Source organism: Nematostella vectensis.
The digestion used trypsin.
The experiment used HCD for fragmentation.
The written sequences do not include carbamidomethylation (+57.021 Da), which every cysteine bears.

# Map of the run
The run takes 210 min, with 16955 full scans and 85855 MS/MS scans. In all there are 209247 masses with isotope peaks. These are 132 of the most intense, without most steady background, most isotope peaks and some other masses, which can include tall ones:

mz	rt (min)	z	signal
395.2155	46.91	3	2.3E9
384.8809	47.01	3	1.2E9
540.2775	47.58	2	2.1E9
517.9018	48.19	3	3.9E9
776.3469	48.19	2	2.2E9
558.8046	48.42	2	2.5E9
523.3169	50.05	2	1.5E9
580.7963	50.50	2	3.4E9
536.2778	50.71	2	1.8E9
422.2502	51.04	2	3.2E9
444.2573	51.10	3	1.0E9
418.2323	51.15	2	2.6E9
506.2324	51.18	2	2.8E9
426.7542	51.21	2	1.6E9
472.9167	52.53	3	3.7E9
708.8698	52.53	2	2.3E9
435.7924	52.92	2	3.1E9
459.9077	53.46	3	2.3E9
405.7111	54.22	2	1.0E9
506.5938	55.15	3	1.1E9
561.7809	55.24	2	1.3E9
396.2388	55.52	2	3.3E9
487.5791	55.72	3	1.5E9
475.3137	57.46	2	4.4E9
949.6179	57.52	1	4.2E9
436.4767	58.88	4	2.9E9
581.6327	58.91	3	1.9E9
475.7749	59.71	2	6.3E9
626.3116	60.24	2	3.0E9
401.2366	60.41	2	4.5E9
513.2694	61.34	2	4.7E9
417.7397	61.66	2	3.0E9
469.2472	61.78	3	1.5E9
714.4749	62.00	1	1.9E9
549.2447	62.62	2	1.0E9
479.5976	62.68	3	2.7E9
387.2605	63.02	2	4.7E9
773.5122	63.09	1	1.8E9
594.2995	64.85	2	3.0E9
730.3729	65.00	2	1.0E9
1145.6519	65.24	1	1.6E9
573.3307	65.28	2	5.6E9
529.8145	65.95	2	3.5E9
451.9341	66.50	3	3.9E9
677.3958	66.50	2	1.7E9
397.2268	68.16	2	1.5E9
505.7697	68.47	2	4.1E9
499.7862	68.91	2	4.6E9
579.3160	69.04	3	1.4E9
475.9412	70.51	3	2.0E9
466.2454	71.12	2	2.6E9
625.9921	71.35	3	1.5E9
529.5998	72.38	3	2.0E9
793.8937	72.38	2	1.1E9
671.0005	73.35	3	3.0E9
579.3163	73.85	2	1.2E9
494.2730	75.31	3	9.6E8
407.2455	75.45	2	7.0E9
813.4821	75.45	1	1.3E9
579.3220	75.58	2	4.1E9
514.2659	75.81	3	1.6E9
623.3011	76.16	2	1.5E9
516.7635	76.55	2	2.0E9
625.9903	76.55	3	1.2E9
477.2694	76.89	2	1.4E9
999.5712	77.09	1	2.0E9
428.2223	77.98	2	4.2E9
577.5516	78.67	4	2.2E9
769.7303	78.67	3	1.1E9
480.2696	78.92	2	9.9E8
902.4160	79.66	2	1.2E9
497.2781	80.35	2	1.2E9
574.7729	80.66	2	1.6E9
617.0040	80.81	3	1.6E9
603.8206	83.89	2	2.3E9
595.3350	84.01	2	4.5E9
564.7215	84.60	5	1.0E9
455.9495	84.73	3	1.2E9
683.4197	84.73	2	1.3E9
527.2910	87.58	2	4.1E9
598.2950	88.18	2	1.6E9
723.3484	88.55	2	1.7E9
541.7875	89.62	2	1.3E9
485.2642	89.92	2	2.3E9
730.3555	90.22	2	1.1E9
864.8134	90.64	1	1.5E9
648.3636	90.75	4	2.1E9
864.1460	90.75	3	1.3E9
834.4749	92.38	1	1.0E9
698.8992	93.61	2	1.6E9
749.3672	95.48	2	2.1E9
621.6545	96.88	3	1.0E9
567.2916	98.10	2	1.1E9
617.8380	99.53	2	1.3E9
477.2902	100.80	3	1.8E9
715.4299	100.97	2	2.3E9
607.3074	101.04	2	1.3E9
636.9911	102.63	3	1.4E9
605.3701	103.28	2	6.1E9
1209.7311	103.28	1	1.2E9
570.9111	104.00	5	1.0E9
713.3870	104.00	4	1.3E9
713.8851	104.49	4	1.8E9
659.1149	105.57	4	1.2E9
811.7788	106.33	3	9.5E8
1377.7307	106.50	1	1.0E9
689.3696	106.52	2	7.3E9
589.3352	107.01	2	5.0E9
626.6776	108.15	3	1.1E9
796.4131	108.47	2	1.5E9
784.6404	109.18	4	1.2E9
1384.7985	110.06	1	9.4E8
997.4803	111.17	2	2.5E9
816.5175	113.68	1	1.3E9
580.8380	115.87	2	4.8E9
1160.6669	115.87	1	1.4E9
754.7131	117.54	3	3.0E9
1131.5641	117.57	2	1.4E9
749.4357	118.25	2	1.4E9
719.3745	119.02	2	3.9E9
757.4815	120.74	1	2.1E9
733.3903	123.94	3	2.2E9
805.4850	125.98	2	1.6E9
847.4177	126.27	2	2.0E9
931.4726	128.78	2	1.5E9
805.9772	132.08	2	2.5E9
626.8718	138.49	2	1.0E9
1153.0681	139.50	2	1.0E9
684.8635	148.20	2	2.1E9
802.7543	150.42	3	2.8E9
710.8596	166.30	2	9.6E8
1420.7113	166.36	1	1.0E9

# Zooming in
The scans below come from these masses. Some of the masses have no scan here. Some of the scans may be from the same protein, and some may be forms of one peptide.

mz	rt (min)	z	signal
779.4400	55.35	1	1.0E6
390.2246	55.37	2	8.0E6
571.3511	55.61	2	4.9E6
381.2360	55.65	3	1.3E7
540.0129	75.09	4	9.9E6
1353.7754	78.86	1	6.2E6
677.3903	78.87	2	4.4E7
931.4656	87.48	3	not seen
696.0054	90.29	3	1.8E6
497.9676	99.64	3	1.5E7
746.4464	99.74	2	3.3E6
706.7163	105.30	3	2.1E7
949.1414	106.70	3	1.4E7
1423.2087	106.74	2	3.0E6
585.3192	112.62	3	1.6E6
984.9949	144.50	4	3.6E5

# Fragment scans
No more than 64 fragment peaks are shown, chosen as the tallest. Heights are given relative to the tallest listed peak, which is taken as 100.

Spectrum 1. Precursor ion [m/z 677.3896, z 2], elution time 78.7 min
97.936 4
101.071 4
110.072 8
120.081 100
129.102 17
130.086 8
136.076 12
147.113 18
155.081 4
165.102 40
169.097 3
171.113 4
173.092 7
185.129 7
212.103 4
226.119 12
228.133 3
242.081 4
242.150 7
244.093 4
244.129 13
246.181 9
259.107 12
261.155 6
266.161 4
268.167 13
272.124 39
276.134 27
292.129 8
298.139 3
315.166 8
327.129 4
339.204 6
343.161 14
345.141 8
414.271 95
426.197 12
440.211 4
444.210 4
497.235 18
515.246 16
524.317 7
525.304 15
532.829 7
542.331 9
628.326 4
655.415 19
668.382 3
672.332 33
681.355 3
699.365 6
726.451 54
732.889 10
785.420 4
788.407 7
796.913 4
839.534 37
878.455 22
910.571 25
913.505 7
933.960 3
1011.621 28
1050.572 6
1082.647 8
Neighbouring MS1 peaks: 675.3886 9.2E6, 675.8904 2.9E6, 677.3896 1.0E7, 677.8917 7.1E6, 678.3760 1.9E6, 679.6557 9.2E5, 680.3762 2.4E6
Peak annotations:
147.113,y1 +K
246.181,y2 +V
414.271,y4 +PA
542.331,y5 +Q
655.415,y6 +L
726.451,y7 +A
839.534,y8 +I
910.571,y9 +A
1011.621,y10 +T
1082.647,y11 +A
272.124,b3 +GDV
343.161,b4 +A
444.210,b5 +T
515.246,b6 +A
628.326,b7 +I
699.365,b8 +A
129.102,y1-H2O
130.086,y1-NH3
525.304,y5-NH3
532.829,y11-H2O²⁺
426.197,b5-H2O
497.235,b6-H2O
681.355,b8-H2O
244.129,a3
315.166,a4
668.382,prec-H2O²⁺
155.081,int AT-H2O
169.097,int PA
171.113,int VA
173.092,int AT
185.129,int AI
226.119,int QP
242.150,int LQ
268.167,int PAV
339.204,int LQP
101.071,immonium Q
Suggested sequence: GDVATAIALQPAVK
Confidence: firm, 99%
Other contenders: none in contention

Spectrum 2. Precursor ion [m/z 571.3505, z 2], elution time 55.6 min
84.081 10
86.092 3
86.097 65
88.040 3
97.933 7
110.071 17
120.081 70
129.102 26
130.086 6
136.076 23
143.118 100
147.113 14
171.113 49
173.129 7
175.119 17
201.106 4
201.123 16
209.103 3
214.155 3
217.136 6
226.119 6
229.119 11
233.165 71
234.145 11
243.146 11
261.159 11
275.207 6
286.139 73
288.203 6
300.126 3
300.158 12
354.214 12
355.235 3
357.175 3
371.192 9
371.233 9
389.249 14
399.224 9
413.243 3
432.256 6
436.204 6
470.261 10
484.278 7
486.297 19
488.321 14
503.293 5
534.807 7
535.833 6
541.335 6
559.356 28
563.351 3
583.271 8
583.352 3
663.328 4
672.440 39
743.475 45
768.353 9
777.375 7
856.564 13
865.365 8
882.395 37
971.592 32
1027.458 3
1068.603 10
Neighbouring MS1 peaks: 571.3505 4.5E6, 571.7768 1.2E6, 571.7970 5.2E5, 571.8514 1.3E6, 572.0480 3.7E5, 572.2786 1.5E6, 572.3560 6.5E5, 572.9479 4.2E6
Peak annotations:
147.113,y1 +K
275.207,y2 +K
389.249,y3 +N
488.321,y4 +V
559.356,y5 +A
672.440,y6 +L
743.475,y7 +A
856.564,y8 +L
971.592,y9 +D
486.297,y9²⁺
535.833,y10²⁺ +V
171.113,b2 +AV
286.139,b3 +D
399.224,b4 +L
470.261,b5 +A
129.102,y1-H2O
130.086,y1-NH3
143.118,a2
201.123,int DL-CO
229.119,int DL
243.146,int NK
300.158,int DLA
355.235,int ALAV
84.081,immonium K-NH3
86.097,immonium L/I
88.040,immonium D
Suggested sequence: AVDLALAVNKK
Confidence: firm, 99%
Other contenders: none in contention

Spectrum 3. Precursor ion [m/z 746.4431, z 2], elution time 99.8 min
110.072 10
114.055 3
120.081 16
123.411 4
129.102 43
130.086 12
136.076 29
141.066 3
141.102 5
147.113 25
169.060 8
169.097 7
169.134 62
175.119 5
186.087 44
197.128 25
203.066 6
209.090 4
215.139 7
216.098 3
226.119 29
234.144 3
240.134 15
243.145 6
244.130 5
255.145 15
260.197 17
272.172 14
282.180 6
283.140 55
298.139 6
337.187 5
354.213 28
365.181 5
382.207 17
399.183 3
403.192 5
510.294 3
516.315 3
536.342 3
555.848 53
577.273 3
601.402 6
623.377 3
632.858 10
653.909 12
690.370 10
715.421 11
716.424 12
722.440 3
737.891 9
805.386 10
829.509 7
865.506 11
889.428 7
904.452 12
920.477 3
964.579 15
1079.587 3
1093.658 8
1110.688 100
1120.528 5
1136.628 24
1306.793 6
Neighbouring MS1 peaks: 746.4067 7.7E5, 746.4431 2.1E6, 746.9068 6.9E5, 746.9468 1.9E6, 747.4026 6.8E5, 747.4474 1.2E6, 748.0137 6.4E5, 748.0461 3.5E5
Peak annotations:
147.113,y1 +K
601.402,y5
716.424,y6 +D
829.509,y7 +L
1110.688,y10 +PAL
555.848,y10²⁺
653.909,y12²⁺ +PV
186.087,b2 +AN
283.140,b3 +P
382.207,b4 +V
129.102,y1-H2O
130.086,y1-NH3
1093.658,y10-NH3
169.060,b2-NH3
365.181,b4-NH3
255.145,a3
354.213,a4
141.102,int PA-CO
169.097,int PA
169.134,int PV-CO
197.128,int PV
243.145,int NK
282.180,int PAL
510.294,int PALLD
623.377,int PALLDL
Suggested sequence: ANPVPALLDLVNKK
Confidence: good, 90%
Other contenders: none in contention

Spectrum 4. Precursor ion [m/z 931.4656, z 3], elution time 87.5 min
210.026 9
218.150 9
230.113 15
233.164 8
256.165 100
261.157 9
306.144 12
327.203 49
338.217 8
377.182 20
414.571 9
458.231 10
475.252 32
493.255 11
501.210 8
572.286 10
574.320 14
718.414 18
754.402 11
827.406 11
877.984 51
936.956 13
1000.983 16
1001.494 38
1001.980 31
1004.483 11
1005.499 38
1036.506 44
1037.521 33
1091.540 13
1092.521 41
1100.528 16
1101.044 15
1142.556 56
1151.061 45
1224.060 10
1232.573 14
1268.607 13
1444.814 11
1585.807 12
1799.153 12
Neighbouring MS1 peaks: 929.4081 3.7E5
Peak annotations:
218.150,y2 +AK
475.252,y4 +QE
574.320,y5 +V
1005.499,y9
1142.556,y10 +H
1585.807,y15
1000.983,y19²⁺
1036.506,y20²⁺ +A
1100.528,y21²⁺ +Q
1151.061,y22²⁺ +T
1232.573,y23²⁺ +Y
256.165,b3 +AIA
327.203,b4 +A
936.956,b19²⁺
458.231,y4-NH3
1091.540,y21-H2O²⁺
1224.060,y23-NH3²⁺
230.113,int TQ
306.144,int AAY
Suggested sequence: AIAAYTQAETNASAATIHSMNVVQEAK at M+2
Confidence: firm, 99%
Other contenders: none in contention

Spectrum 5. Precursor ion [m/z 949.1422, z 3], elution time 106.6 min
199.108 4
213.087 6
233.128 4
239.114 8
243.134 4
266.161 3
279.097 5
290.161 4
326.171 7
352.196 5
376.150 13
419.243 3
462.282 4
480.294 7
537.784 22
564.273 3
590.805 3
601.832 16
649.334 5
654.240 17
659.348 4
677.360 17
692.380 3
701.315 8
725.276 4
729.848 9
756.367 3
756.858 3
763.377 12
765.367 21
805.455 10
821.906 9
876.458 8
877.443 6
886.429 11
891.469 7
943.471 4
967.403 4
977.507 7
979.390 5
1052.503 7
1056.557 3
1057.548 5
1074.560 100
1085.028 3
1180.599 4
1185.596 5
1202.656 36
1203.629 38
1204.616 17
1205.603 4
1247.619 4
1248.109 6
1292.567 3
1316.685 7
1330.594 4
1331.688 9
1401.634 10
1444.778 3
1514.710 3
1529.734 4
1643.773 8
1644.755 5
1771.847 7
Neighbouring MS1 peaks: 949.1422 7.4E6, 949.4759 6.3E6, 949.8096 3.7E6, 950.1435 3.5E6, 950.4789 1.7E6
Peak annotations:
419.243,y3 +IMR
649.334,y5 +TE
763.377,y6 +N
876.458,y7 +I
977.507,y8 +T
1074.560,y9 +P
537.784,y9²⁺
1316.685,y11 +LE
266.161,b2 +KH
480.294,b4 +TL
805.455,b7 +PDL
1180.599,b10 +PYD
590.805,b10²⁺
729.848,b12²⁺ +YD
1529.734,b13 +A
765.367,b13²⁺
821.906,b14²⁺ +L
1771.847,b15 +E
886.429,b15²⁺
1056.557,y9-H2O
1185.596,y10-H2O
462.282,b4-H2O
756.367,b13-H2O²⁺
756.858,b13-NH3²⁺
943.471,prec-NH3³⁺
199.108,int PT
213.087,int PD
239.114,int HT
243.134,int LE
279.097,int YD
326.171,int LPD
352.196,int HTL
376.150,int PYD
654.240,int PYDYD
701.315,int PDLPYD
725.276,int PYDYDA
Suggested sequence: KHTLPDLPYDYDALEPTINTEIMR
Confidence: firm, 99%
Other contenders: none in contention

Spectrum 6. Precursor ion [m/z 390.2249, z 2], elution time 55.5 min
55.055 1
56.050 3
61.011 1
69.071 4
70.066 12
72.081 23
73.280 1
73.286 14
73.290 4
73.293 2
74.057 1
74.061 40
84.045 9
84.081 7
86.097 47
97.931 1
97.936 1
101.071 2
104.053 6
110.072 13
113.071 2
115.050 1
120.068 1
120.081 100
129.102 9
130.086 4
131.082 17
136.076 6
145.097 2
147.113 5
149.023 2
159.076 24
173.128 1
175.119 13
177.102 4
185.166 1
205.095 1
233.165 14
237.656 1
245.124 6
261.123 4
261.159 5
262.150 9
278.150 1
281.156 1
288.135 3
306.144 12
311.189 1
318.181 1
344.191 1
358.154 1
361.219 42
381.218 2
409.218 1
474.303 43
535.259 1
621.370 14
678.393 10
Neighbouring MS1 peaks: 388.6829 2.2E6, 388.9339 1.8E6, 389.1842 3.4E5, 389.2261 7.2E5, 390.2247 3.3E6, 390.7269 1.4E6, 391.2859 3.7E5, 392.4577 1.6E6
Peak annotations:
175.119,y1 +R
262.150,y2 +S
361.219,y3 +V
474.303,y4 +I
237.656,y4²⁺
621.370,y5 +F
311.189,y5²⁺
678.393,y6 +G
159.076,b2 +TG
306.144,b3 +F
245.124,y2-NH3
344.191,y3-NH3
288.135,b3-H2O
74.061,a1
131.082,a2
278.150,a3
381.218,prec-H2O²⁺
177.102,int GF-CO
205.095,int GF
233.165,int FI-CO
261.159,int FI
318.181,int GFI
72.081,immonium V
86.097,immonium L/I
120.081,immonium F
Suggested sequence: TGFIVSR
Confidence: firm, 99%
Other contenders: none in contention

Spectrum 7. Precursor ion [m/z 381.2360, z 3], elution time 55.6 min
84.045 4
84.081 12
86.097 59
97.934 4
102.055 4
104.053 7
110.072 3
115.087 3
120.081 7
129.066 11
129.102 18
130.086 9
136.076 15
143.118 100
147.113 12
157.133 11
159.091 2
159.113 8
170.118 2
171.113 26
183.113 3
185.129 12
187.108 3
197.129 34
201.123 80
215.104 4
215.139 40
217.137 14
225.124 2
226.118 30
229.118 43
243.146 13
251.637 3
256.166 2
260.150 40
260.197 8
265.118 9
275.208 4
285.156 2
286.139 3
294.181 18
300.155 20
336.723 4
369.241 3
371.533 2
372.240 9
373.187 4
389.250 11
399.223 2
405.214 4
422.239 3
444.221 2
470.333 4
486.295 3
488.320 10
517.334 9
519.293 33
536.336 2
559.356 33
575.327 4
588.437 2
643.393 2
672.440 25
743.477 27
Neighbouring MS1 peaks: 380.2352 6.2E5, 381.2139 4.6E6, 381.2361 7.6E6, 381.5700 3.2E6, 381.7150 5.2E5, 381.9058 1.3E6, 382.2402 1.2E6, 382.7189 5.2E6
Same neutral mass as scan 2, at another charge and at about the same time. Recurring here: scan 2's y1, y2, y3, y4, y5, y6, y7 and y9²⁺.
Peak annotations:
147.113,y1 +K
275.208,y2 +K
389.250,y3 +N
488.320,y4 +V
559.356,y5 +A
672.440,y6 +L
336.723,y6²⁺
743.477,y7 +A
372.240,y7²⁺
486.295,y9²⁺ +DL
171.113,b2 +AV
286.139,b3 +D
399.223,b4 +L
129.102,y1-H2O
130.086,y1-NH3
143.118,a2
256.166,int ALA
285.156,int AVN
300.155,int DLA
84.081,immonium K-NH3
86.097,immonium L/I
Suggested sequence: AVDLALAVNKK
Confidence: firm, 99%
Other contenders: none in contention

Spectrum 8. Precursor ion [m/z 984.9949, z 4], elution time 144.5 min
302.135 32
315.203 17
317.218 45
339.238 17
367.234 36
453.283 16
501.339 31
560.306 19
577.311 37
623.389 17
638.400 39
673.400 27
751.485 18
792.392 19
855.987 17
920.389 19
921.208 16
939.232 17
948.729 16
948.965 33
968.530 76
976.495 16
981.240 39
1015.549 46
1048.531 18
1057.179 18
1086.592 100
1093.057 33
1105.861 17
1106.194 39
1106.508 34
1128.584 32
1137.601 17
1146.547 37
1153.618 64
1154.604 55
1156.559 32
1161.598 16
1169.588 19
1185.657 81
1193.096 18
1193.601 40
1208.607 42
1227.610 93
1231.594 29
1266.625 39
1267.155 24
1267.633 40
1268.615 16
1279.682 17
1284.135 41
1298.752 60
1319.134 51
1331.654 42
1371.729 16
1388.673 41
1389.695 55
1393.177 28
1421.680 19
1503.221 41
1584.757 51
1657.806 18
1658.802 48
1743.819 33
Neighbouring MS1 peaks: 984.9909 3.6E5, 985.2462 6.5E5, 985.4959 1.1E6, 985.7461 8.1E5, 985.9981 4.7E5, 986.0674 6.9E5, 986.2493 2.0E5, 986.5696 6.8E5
Peak annotations:
317.218,y3 +AVK
501.339,y5 +AI
638.400,y6 +H
751.485,y7 +L
968.530,y9 +GC
1153.618,y11 +GQ
577.311,y11²⁺
1371.729,y13 +AF
1093.057,y20²⁺
1128.584,y21²⁺ +A
1193.096,y22²⁺ +E
1266.625,y23²⁺ +F
1388.673,y25²⁺ +DE
1657.806,y29²⁺
1227.610,y33³⁺
453.283,b4
623.389,b6 +GL
1319.134,b23²⁺
792.392,y15-H2O²⁺
302.135,int TEA
367.234,int PVGL
1193.601,y22²⁺ isotope
Suggested sequence: KQPVGLFYDLDEFEANVDRVTEAFGQGCLHAIAVK
Confidence: firm, 99%
Other contenders: none in contention

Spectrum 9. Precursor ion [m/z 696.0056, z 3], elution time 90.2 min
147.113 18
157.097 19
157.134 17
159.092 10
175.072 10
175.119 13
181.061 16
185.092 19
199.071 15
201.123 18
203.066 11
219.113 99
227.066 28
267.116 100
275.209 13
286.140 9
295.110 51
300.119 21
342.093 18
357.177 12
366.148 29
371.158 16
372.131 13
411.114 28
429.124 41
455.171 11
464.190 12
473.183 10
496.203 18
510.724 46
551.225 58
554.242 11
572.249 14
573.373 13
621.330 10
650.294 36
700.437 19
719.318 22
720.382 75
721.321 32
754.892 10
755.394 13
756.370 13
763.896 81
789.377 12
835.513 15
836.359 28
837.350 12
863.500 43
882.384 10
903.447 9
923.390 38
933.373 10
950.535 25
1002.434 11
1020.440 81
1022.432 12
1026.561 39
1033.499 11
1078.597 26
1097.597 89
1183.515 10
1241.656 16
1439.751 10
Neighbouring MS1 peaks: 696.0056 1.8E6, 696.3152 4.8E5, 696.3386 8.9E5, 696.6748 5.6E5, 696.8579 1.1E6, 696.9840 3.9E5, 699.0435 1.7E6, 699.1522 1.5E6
Peak annotations:
147.113,y1 +K
275.209,y2 +K
573.373,y5 +NAL
835.513,y7 +YV
950.535,y8 +D
1078.597,y9 +Q
1241.656,y10 +Y
621.330,y10²⁺
1439.751,y12 +PT
720.382,y12²⁺
763.896,y13²⁺ +S
754.892,y13-H2O²⁺
755.394,y13-NH3²⁺
227.066,b2-H2O
342.093,b3-H2O
429.124,b4-H2O
286.140,int SPT
Suggested sequence: EDDSISPTYQDYVNALKK
Confidence: firm, 99%
Other contenders: none in contention

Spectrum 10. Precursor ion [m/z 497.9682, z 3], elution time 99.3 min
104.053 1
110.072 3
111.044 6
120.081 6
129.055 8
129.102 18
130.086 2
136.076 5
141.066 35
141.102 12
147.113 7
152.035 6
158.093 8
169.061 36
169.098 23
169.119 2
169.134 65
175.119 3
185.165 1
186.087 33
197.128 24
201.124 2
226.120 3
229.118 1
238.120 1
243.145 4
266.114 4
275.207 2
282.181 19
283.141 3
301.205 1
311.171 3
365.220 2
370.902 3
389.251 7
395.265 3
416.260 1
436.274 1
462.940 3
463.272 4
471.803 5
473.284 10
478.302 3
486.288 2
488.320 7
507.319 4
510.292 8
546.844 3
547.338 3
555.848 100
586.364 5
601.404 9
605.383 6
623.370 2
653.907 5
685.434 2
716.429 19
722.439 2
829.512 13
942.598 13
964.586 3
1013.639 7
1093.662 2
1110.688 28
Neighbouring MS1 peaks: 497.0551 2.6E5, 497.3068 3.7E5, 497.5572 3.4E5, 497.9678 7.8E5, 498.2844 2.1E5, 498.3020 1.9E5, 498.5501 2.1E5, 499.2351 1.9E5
The same neutral mass as scan 3, in a different charge state. Recurring here: scan 3's b3, y1, y5, y6, y7, y10, y10²⁺ and y12²⁺.
Peak annotations:
147.113,y1 +K
275.207,y2 +K
389.251,y3 +N
488.320,y4 +V
601.404,y5 +L
301.205,y5²⁺
716.429,y6 +D
829.512,y7 +L
942.598,y8 +L
471.803,y8²⁺
1013.639,y9 +A
507.319,y9²⁺
1110.688,y10 +P
555.848,y10²⁺
605.383,y11²⁺ +V
653.907,y12²⁺ +P
436.274,y12³⁺
186.087,b2 +AN
283.141,b3 +P
129.102,y1-H2O
130.086,y1-NH3
1093.662,y10-NH3
546.844,y10-H2O²⁺
547.338,y10-NH3²⁺
169.061,b2-NH3
266.114,b3-NH3
158.093,a2
141.102,int PA-CO
169.098,int PA
169.134,int PV-CO
197.128,int PV
201.124,int LD-CO
229.118,int LD
243.145,int NK
282.181,int PAL
311.171,int NPV
365.220,int PVPA
395.265,int PALL
478.302,int PVPAL
510.292,int PALLD
Suggested sequence: ANPVPALLDLVNKK
Confidence: firm, 99%
Other contenders: none in contention
Likely interfering peptide: KKGVAEVYPTIIVLGALGR, charge 4, m/z 496.81; its peaks: y1 175.119, y4 416.260, y5 473.284, y6 586.364, y7 685.434

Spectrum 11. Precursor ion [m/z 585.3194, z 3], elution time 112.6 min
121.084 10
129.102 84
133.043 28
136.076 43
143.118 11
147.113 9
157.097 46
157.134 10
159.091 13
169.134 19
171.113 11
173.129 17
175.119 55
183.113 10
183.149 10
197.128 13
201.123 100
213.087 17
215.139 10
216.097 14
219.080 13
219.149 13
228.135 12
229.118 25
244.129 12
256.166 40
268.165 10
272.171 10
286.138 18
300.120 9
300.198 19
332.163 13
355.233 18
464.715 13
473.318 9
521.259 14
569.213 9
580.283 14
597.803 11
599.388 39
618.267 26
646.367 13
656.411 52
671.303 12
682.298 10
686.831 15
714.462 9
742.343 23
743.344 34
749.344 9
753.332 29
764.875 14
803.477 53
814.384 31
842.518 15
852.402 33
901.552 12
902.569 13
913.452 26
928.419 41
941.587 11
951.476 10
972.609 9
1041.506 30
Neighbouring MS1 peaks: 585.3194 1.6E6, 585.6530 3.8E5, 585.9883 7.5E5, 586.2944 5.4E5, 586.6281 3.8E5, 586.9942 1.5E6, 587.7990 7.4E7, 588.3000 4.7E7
Peak annotations:
175.119,y1 +R
599.388,y5
300.198,y5²⁺
656.411,y6 +G
803.477,y7 +F
569.213,b5
682.298,b6 +L
753.332,b7 +A
852.402,b8 +V
951.476,b9 +V
219.080,a2
Suggested sequence: MDAHNLAVVFGPTLLR
Confidence: firm, 99%
Other contenders: none in contention

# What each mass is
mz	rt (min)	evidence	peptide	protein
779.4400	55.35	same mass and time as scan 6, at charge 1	TGFIVSR	Orn/DAP/Arg decarboxylase 2 N-terminal domain-containing protein (A7SHW6)
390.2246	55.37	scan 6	TGFIVSR	Orn/DAP/Arg decarboxylase 2 N-terminal domain-containing protein (A7SHW6)
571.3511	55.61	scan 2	AVDLALAVNKK	Orn/DAP/Arg decarboxylase 2 N-terminal domain-containing protein (A7SHW6)
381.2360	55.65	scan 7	AVDLALAVNKK	Orn/DAP/Arg decarboxylase 2 N-terminal domain-containing protein (A7SHW6)
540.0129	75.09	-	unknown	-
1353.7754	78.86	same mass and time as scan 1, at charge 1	GDVATAIALQPAVK	Superoxide dismutase (A7RHP7)
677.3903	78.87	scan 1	GDVATAIALQPAVK	Superoxide dismutase (A7RHP7)
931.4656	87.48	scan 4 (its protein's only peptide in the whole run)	AIAAYTQAETNASAATIHSMNVVQEAK at M+2	Uncharacterized protein (A7RNI7) (rests on one peptide)
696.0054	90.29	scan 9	EDDSISPTYQDYVNALKK	Orn/DAP/Arg decarboxylase 2 N-terminal domain-containing protein (A7SHW6)
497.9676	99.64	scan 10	ANPVPALLDLVNKK	Orn/DAP/Arg decarboxylase 2 N-terminal domain-containing protein (A7SHW6)
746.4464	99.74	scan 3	ANPVPALLDLVNKK	Orn/DAP/Arg decarboxylase 2 N-terminal domain-containing protein (A7SHW6)
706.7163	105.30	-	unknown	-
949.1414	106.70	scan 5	KHTLPDLPYDYDALEPTINTEIMR	Superoxide dismutase (A7RHP7)
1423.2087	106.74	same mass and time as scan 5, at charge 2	KHTLPDLPYDYDALEPTINTEIMR	Superoxide dismutase (A7RHP7)
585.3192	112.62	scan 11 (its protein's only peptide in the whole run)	MDAHNLAVVFGPTLLR	Uncharacterized protein (A7RNI7) (rests on one peptide)
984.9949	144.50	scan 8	KQPVGLFYDLDEFEANVDRVTEAFGQGCLHAIAVK	Orn/DAP/Arg decarboxylase 2 N-terminal domain-containing protein (A7SHW6)

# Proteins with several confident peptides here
- Scans 1 and 5: 2 peptides of Superoxide dismutase (NEMVEDRAFT_v1g236349, A7RHP7). These scans cover residues 24-47 and 75-88 of its 221 residues.
- Scans 2, 3, 6, 7, 8, 9 and 10: 5 peptides of Orn/DAP/Arg decarboxylase 2 N-terminal domain-containing protein (NEMVEDRAFT_v1g237274, A7SHW6). These scans cover residues 32-80, 223-233, 253-270 and 297-303 of its 446 residues.
- Scans 4 and 11: 2 peptides of Uncharacterized protein (NEMVEDRAFT_v1g88221, A7RNI7). These scans cover residues 245-271 and 572-587 of its 712 residues.